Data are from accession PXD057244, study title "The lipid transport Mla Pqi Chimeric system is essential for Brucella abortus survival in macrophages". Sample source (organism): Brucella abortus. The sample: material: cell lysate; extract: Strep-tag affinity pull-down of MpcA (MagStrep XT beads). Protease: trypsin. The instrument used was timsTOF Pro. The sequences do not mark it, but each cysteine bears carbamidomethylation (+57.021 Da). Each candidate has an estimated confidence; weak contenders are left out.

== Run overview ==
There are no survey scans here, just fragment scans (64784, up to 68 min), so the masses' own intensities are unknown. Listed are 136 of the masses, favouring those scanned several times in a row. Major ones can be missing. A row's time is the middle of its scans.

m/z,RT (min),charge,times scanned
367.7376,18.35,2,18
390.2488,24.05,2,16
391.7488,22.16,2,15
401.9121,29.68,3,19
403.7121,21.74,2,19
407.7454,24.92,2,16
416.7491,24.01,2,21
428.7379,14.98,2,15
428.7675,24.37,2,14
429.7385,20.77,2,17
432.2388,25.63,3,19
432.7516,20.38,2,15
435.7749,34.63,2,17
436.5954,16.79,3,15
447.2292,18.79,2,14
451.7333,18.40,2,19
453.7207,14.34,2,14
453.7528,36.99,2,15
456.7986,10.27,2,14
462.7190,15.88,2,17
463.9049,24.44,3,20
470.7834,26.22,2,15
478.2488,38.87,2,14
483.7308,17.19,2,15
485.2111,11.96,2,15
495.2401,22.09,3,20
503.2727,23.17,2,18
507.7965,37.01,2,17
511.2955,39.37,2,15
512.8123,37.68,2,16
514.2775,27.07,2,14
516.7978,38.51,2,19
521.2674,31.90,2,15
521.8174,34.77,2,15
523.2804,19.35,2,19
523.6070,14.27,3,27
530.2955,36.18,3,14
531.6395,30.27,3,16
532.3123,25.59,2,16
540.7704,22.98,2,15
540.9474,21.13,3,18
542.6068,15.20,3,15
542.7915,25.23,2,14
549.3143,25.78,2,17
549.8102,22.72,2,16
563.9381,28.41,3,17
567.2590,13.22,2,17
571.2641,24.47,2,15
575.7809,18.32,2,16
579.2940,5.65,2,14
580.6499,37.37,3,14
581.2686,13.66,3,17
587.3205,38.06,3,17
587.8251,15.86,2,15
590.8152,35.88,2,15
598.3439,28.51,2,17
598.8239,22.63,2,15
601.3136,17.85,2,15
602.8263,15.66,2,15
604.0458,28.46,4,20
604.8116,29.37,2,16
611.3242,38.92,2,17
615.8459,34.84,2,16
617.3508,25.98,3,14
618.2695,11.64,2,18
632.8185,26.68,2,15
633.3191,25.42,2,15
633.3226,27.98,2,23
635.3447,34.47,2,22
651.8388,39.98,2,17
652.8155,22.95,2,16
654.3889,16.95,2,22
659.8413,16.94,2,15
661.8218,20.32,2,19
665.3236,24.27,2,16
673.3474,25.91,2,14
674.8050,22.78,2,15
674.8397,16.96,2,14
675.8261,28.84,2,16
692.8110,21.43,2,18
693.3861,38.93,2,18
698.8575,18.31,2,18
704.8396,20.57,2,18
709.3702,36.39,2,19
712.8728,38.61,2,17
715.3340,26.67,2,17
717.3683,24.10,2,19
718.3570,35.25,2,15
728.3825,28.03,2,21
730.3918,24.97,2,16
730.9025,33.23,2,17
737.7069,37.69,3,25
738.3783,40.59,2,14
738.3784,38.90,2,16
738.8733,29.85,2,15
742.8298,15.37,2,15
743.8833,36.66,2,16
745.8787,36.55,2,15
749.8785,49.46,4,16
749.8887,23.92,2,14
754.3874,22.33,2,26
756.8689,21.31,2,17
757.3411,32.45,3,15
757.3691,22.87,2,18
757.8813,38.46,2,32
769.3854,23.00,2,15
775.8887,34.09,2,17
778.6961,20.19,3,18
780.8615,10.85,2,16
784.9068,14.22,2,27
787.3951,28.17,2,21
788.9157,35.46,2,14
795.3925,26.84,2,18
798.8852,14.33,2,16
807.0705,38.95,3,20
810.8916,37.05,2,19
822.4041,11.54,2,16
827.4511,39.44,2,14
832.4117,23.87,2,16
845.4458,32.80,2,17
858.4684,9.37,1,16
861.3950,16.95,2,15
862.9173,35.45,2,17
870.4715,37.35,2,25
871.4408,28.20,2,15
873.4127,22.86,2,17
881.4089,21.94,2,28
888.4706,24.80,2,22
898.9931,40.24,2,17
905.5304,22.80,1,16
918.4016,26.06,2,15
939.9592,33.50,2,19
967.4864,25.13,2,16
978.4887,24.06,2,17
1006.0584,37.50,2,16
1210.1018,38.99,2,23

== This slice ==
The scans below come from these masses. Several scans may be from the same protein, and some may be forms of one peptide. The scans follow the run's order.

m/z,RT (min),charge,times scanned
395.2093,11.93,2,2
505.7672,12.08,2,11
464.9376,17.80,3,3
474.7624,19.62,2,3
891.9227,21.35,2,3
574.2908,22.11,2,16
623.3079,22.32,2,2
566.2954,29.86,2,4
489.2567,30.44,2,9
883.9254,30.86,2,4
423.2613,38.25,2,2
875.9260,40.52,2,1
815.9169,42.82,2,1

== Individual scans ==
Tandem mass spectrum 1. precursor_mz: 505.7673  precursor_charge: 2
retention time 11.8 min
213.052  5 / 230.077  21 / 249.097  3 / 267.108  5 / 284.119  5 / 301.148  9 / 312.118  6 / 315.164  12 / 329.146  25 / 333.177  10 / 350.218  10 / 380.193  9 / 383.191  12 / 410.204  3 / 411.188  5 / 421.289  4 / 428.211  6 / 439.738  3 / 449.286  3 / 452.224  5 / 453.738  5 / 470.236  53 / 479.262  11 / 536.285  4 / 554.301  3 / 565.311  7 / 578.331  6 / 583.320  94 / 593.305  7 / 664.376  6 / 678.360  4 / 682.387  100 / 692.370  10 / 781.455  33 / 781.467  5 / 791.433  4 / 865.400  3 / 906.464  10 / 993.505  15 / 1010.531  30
Likeliest peptide: DNVVIHEGK
Assignment confidence: 0.99
Runners-up: n/a
Source protein: Translation initiation factor IF-2 (infB, Q57AA0)
Ion assignments:
y3+	333.177
y4+	470.236
y5+	583.320
y6+	682.387
y7+	781.455
b2+	230.077
b3+	329.146
b4+	428.211
b6+	678.360
y3-H2O+	315.164
y4-H2O+	452.224
y5-H2O+	565.311
y6-H2O+	664.376
y8-NH3++	439.738
b2-NH3+	213.052
b3-NH3+	312.118
b4-H2O+	410.204
b4-NH3+	411.188
a3+	301.148
prec+	1010.531
internal HE-H2O	249.097
internal HE	267.108
internal VIH	350.218
internal IHE	380.193
internal VVIH	449.286
internal VIHE	479.262

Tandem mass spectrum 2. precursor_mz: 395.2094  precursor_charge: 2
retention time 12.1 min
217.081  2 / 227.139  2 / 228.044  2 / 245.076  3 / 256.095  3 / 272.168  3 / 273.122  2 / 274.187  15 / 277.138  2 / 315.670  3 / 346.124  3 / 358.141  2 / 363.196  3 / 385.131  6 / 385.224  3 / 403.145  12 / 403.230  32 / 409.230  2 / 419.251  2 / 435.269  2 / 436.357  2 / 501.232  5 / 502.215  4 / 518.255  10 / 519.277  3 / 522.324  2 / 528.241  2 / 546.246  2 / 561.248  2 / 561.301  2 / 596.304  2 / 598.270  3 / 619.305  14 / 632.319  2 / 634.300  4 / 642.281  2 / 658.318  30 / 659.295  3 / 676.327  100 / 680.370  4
Likeliest peptide: LGTDEVR
Assignment confidence: 0.99
Runners-up: n/a
Source protein: Translation initiation factor IF-2 (infB, Q57AA0)
Ion assignments:
y2+	274.187
y3+	403.230
y4+	518.255
y5+	619.305
y6+	676.327
y4-NH3+	501.232
y6-H2O+	658.318
y6-NH3+	659.295
internal TD	217.081
internal DE	245.076
internal TDE	346.124
internal GTDE	403.145

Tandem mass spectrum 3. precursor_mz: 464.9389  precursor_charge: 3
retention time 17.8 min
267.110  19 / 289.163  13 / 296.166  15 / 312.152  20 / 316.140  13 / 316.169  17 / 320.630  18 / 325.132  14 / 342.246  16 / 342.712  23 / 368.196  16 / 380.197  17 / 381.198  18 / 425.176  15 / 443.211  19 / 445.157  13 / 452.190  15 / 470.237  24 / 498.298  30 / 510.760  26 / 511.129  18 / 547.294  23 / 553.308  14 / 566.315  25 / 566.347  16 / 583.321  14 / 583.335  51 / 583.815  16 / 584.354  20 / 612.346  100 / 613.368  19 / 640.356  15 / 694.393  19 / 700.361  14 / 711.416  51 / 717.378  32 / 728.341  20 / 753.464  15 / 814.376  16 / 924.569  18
Relative to scan 1, this peptide measures about 382.27 Da heavier. The peaks in common include that scan's y4+ and y5+. Shifted by that mass: that scan's b2+ to 612.346 (b5+ here), b3+ to 711.416 (b6+ here).
Likeliest peptide: LIRDNVVIHEGK
Assignment confidence: 0.99
Runners-up: n/a
Source protein: Translation initiation factor IF-2 (infB, Q57AA0)
Ion assignments:
y4+	470.237
y5+	583.321
y10++	583.815
y11++	640.356
b4+	498.298
b5+	612.346
b6+	711.416
b6-NH3+	694.393
a5+	584.354

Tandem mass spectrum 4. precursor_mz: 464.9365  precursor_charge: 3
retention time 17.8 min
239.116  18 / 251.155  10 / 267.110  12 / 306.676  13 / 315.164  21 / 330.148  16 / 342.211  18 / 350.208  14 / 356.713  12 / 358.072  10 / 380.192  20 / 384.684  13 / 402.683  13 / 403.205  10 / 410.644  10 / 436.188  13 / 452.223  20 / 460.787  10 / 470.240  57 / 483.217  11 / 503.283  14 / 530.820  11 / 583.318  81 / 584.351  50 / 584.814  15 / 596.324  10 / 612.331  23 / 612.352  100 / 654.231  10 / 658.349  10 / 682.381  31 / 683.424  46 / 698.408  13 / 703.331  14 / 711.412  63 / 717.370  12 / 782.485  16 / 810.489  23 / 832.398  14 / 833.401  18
Same precursor as scan 3 and at about the same time. Shared peaks include that scan's b5+, b6+, y4+ and y5+.
Likeliest peptide: LIRDNVVIHEGK
Assignment confidence: 0.90
Runners-up: n/a
Source protein: Translation initiation factor IF-2 (infB, Q57AA0)
Ion assignments:
y4+	470.240
y5+	583.318
y6+	682.381
b5+	612.352
b5++	306.676
b6+	711.412
b7+	810.489
b9++	530.820
y3-H2O+	315.164
y4-H2O+	452.223
a5+	584.351
a6+	683.424
a7+	782.485
internal HE-CO	239.116
internal HE	267.110
internal IHE	380.192

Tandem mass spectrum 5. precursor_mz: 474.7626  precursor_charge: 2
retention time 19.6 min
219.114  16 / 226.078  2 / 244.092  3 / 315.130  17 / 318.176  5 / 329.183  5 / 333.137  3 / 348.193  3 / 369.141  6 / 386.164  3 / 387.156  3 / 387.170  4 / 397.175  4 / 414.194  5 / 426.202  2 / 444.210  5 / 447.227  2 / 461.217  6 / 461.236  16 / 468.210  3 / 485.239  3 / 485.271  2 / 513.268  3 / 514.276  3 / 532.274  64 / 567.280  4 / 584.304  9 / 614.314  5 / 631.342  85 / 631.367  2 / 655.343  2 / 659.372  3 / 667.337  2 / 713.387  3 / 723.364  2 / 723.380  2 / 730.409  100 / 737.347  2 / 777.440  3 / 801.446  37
Likeliest peptide: FAVVANEAK
Assignment confidence: 0.99
Runners-up: n/a
Source protein: Translation initiation factor IF-2 (infB, Q57AA0)
Ion assignments:
y4+	461.236
y5+	532.274
y6+	631.342
y7+	730.409
y8+	801.446
b2+	219.114
y3-H2O+	329.183
y4-NH3+	444.210
y6-NH3+	614.314
y7-NH3+	713.387
internal NE	244.092
internal ANE	315.130
internal ANEA	386.164

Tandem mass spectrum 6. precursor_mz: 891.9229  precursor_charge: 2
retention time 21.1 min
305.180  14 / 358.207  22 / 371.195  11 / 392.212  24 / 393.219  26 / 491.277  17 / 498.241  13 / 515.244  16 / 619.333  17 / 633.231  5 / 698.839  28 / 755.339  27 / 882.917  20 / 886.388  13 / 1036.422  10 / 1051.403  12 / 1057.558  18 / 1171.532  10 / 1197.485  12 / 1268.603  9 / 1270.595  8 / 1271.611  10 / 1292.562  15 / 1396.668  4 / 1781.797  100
Likeliest peptide: GSLEQM[Oxidation]M[Oxidation]NQLQVSGTK
Assignment confidence: 0.90
Runners-up: n/a
Source protein: Translation initiation factor IF-2 (infB, Q57AA0)
Ion assignments:
y3+	305.180
y4+	392.212
y5+	491.277
y6+	619.333
y11+	1268.603
y12+	1396.668
y12++	698.839
b5+	515.244
b9+	1051.403
b11+	1292.562
y10-CH4SO+	1057.558
prec-H2O++	882.917

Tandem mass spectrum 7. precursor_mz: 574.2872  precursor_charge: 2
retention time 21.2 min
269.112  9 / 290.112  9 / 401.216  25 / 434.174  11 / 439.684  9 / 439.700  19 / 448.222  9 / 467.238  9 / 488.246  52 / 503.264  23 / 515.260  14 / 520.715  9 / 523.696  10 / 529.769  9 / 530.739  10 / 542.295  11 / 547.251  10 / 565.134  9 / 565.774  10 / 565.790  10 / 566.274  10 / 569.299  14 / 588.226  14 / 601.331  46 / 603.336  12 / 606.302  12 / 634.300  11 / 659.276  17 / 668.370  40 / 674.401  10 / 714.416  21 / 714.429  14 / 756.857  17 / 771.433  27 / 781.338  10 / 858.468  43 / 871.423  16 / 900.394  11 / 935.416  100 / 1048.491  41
Likeliest peptide: AAM[Oxidation]SGLLSPER
Assignment confidence: 0.90
Runners-up: n/a
Source protein: Translation initiation factor IF-2 (infB, Q57AA0)
Ion assignments:
y3+	401.216
y4+	488.246
y5+	601.331
y6+	714.416
y7+	771.433
y8+	858.468
y9++	503.264
b3+	290.112
b5+	434.174
b6+	547.251
y10-H2O++	529.769
prec-CH4SO++	542.295
prec-NH3++	565.774
prec-NH3++ isotope	566.274

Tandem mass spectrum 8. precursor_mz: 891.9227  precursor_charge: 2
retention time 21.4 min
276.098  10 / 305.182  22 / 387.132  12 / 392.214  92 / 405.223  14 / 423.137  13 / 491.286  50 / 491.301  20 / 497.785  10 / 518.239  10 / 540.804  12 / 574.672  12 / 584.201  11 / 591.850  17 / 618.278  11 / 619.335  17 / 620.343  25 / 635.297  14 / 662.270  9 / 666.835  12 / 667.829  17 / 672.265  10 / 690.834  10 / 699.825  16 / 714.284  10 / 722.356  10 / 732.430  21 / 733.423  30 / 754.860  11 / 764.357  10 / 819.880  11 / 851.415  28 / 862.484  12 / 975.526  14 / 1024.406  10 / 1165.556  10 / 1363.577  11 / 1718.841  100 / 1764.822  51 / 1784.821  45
Same precursor as scan 6 and at about the same time. The peaks in common include scan 6's y3+, y4+, y5+ and y6+.
Likeliest peptide: GSLEQM[Oxidation]M[Oxidation]NQLQVSGTK
Assignment confidence: 0.90
Runners-up: n/a
Source protein: Translation initiation factor IF-2 (infB, Q57AA0)
Ion assignments:
y3+	305.182
y4+	392.214
y5+	491.286
y6+	619.335
y7+	732.430
y14++	819.880
b6+	662.270
internal QM[Oxidation]M[Oxidation]	423.137

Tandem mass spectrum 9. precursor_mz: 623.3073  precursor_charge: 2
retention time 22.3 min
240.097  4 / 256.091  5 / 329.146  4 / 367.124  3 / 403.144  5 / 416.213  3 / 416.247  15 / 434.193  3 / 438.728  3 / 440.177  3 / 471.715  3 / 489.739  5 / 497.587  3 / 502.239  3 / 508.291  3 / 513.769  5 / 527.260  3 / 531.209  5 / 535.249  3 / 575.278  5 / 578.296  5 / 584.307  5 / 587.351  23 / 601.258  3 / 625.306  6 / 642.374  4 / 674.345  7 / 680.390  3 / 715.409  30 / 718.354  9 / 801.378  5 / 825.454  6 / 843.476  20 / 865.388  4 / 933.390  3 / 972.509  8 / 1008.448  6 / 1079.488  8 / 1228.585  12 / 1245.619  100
Likeliest peptide: DSAEQQGIEIR
Assignment confidence: 0.90
Runners-up: n/a
Source protein: Translation initiation factor IF-2 (infB, Q57AA0)
Ion assignments:
y5+	587.351
y6+	715.409
y7+	843.476
y8+	972.509
b4+	403.144
b5+	531.209
y7-H2O+	825.454
y9-NH3++	513.769
b3-H2O+	256.091
internal AEQ	329.146

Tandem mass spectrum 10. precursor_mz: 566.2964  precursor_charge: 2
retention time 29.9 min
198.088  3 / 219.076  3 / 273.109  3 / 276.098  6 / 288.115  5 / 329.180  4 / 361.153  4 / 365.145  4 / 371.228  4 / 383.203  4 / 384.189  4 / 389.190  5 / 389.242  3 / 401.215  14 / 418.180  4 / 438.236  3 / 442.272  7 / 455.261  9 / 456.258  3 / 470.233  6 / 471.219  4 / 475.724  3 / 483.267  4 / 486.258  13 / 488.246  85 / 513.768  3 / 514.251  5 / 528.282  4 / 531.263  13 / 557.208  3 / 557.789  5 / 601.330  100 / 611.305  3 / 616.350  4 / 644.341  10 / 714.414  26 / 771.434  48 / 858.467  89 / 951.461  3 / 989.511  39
Relative to scan 7, the neutral mass is about 15.98 Da lighter. Recurring here: that scan's y3+, y4+, y5+, y6+, y7+ and y8+. Shifted by that mass: scan 7's b6+ to 531.263.
Likeliest peptide: AAMSGLLSPER
Assignment confidence: 0.99
Runners-up: n/a
Source protein: Translation initiation factor IF-2 (infB, Q57AA0)
Ion assignments:
y3+	401.215
y4+	488.246
y5+	601.330
y6+	714.414
y7+	771.434
y8+	858.467
y9+	989.511
b4+	361.153
b5+	418.180
b6+	531.263
b7+	644.341
y3-H2O+	383.203
y3-NH3+	384.189
y4-H2O+	470.233
y4-NH3+	471.219
y9-H2O++	486.258
a7+	616.350
prec-NH3++	557.789
internal SGLL	371.228

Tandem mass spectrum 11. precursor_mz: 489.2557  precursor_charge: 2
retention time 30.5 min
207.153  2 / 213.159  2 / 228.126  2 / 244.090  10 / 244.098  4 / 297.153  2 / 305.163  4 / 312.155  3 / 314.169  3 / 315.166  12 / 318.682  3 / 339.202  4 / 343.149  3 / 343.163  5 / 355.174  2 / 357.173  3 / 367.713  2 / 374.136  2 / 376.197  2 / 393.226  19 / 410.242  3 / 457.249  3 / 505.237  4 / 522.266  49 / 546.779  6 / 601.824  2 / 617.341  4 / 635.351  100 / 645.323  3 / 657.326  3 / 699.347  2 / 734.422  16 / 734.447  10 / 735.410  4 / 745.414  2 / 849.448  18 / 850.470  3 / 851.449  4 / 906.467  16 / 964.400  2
Likeliest peptide: AGDVIEAFR
Assignment confidence: 0.99
Runners-up: n/a
Source protein: Translation initiation factor IF-2 (infB, Q57AA0)
Ion assignments:
y3+	393.226
y4+	522.266
y5+	635.351
y6+	734.422
y6++	367.713
y7+	849.448
y8+	906.467
b3+	244.090
b4+	343.163
y2-NH3+	305.163
y3-NH3+	376.197
y4-NH3+	505.237
y5-H2O+	617.341
a4+	315.166
internal VI	213.159
internal IEA	314.169

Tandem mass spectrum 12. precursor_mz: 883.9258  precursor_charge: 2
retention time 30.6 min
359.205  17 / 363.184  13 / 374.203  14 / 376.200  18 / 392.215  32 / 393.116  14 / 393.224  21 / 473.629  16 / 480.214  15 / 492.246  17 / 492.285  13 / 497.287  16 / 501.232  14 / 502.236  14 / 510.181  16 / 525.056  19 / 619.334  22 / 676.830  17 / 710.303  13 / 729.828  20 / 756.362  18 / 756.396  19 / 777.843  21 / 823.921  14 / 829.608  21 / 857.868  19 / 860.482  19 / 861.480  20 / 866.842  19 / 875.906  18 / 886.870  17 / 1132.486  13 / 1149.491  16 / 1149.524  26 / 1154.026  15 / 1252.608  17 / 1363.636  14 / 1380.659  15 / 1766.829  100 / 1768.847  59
Against scan 6, the neutral mass is about 15.99 Da lighter. The peaks in common include scan 6's y4+ and y6+. Shifted by that mass: scan 6's y11+ to 1252.608, y12+ to 1380.659.
Likeliest peptide: GSLEQMM[Oxidation]NQLQVSGTK
Assignment confidence: 0.65
Runners-up: GSLEQM[Oxidation]MNQLQVSGTK, probability 0.25
Same sequence; the site is what is uncertain.
Source protein: Translation initiation factor IF-2 (infB, Q57AA0)
Ion assignments (first sequence):
y4+	392.215
y6+	619.334
y8+	860.482
y11+	1252.608
y12+	1380.659
y4-H2O+	374.203
y12-NH3+	1363.636
prec+	1766.829
y8+ isotope	861.480

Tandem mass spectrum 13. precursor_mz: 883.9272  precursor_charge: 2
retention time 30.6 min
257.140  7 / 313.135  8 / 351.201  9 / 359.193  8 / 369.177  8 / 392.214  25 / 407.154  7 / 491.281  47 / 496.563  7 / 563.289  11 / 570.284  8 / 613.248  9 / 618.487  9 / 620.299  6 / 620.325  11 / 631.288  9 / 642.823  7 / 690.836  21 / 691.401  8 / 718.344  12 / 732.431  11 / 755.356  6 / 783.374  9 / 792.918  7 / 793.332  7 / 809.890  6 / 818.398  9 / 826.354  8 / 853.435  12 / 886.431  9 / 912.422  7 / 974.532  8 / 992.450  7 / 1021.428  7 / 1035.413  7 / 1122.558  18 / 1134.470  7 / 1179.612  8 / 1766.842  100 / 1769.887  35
Against scan 8, this peptide measures about 15.99 Da lighter. The peaks in common include that scan's y4+, y5+ and y7+.
Likeliest peptide: GSLEQM[Oxidation]MNQLQVSGTK
Assignment confidence: 0.60
Runners-up: GSLEQMM[Oxidation]NQLQVSGTK, probability 0.30
Same sequence; the site is what is uncertain.
Source protein: Translation initiation factor IF-2 (infB, Q57AA0)
Ion assignments (first sequence):
y4+	392.214
y5+	491.281
y7+	732.431
y9+	974.532
y12++	690.836
y13++	755.356
b7+	793.332
b9+	1035.413
b4-H2O+	369.177
prec+	1766.842

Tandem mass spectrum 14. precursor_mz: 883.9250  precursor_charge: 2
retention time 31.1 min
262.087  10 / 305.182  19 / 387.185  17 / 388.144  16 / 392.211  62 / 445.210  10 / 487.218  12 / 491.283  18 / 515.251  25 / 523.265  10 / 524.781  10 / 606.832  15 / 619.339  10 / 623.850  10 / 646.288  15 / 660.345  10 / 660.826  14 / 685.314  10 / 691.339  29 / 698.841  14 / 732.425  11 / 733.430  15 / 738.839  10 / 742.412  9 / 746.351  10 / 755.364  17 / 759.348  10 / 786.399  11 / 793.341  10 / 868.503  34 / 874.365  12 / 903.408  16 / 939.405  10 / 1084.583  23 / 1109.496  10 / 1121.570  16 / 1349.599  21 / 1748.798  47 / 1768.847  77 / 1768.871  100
Compared with scan 8, the neutral mass is about 16.00 Da lighter. The peaks in common include that scan's y3+, y4+, y5+, y6+ and y7+. Moved by the same mass: scan 8's b6+ to 646.288.
Likeliest peptide: GSLEQMM[Oxidation]NQLQVSGTK
Assignment confidence: 0.99
Runners-up: n/a
Source protein: Translation initiation factor IF-2 (infB, Q57AA0)
Ion assignments:
y3+	305.182
y4+	392.211
y5+	491.283
y6+	619.339
y7+	732.425
y10+	1121.570
y13++	755.364
b4+	387.185
b5+	515.251
b6+	646.288
y13-H2O++	746.351

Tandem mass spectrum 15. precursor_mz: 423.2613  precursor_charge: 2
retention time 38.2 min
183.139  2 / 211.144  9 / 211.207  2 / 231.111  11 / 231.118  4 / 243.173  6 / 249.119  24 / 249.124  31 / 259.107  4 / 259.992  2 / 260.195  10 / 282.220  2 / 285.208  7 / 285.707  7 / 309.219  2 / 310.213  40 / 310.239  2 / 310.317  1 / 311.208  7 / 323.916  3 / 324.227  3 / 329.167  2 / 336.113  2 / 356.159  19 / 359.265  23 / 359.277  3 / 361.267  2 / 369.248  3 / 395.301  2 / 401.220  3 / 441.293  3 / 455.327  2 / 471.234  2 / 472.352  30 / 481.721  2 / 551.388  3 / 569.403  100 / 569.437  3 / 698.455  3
Likeliest peptide: EFPLVIK
Assignment confidence: 0.99
Runners-up: n/a
Source protein: Translation initiation factor IF-2 (infB, Q57AA0)
Ion assignments:
y2+	260.195
y3+	359.265
y4+	472.352
y5+	569.403
y5++	285.208
y2-NH3+	243.173
y4-NH3+	455.327
b2-H2O+	259.107
b3-H2O+	356.159
a2+	249.124
internal PL	211.144
internal PLV	310.213

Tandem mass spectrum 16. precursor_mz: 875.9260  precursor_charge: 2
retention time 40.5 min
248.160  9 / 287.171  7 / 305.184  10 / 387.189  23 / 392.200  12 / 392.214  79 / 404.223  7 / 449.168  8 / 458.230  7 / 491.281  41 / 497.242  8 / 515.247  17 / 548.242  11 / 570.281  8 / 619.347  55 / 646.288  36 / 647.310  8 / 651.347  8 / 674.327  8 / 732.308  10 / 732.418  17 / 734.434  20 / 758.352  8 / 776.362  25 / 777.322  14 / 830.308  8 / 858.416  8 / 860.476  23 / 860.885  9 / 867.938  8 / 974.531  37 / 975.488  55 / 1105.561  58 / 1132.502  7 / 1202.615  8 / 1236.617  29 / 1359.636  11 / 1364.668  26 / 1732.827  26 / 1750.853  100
Relative to scan 14, this peptide measures about 16.00 Da lighter. Shared peaks include scan 14's b4+, b5+, b6+, y3+, y4+, y5+, y6+ and y7+. Moved by the same mass: scan 14's y10+ to 1105.561.
Likeliest peptide: GSLEQMMNQLQVSGTK
Assignment confidence: 0.99
Runners-up: n/a
Source protein: Translation initiation factor IF-2 (infB, Q57AA0)
Ion assignments:
y2+	248.160
y3+	305.184
y4+	392.214
y5+	491.281
y6+	619.347
y7+	732.418
y8+	860.476
y9+	974.531
y10+	1105.561
y11+	1236.617
y12+	1364.668
b4+	387.189
b5+	515.247
b6+	646.288
b7+	777.322
b10+	1132.502
b12+	1359.636
y3-H2O+	287.171
y12-NH3++	674.327
b5-H2O+	497.242
prec+	1750.853

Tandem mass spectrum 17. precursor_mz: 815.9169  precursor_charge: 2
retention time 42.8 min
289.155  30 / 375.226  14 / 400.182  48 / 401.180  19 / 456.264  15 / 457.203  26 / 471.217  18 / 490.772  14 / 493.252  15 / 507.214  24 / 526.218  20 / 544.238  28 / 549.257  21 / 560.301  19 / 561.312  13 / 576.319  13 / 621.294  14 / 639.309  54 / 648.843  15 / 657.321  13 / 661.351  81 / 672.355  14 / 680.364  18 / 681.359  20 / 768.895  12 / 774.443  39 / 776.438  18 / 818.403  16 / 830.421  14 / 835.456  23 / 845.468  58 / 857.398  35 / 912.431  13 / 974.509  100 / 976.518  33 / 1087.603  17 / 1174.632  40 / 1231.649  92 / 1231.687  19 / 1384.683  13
Likeliest peptide: GDVQGSIEAITNALDK
Assignment confidence: 0.99
Runners-up: n/a
Source protein: Translation initiation factor IF-2 (infB, Q57AA0)
Ion assignments:
y3+	375.226
y5+	560.301
y6+	661.351
y7+	774.443
y8+	845.468
y9+	974.509
y10+	1087.603
y11+	1174.632
y12+	1231.649
y13++	680.364
b4+	400.182
b5+	457.203
b6+	544.238
b7+	657.321
b9+	857.398
b6-H2O+	526.218
b7-H2O+	639.309

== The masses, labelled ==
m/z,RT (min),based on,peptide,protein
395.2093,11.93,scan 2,LGTDEVR,infB
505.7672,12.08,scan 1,DNVVIHEGK,infB
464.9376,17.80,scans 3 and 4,LIRDNVVIHEGK,infB
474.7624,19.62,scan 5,FAVVANEAK,infB
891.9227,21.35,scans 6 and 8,GSLEQM[Oxidation]M[Oxidation]NQLQVSGTK,infB
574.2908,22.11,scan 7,AAM[Oxidation]SGLLSPER,infB
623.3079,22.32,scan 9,DSAEQQGIEIR,infB
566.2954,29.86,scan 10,AAMSGLLSPER,infB
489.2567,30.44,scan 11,AGDVIEAFR,infB
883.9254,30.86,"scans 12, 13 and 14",GSLEQMM[Oxidation]NQLQVSGTK,infB
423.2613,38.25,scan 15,EFPLVIK,infB
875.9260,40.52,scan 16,GSLEQMMNQLQVSGTK,infB
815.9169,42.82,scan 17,GDVQGSIEAITNALDK,infB

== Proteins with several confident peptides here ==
- Scans 1, 2, 3, 4, 5, 6, 7, 8, 9, 10, 11, 12, 13, 14, 15, 16 and 17: 10 peptides of Translation initiation factor IF-2 (infB, Q57AA0). These scans cover residues 709-717, 742-787, 826-836, 850-860, 900-911 and 943-951 of its 959 residues.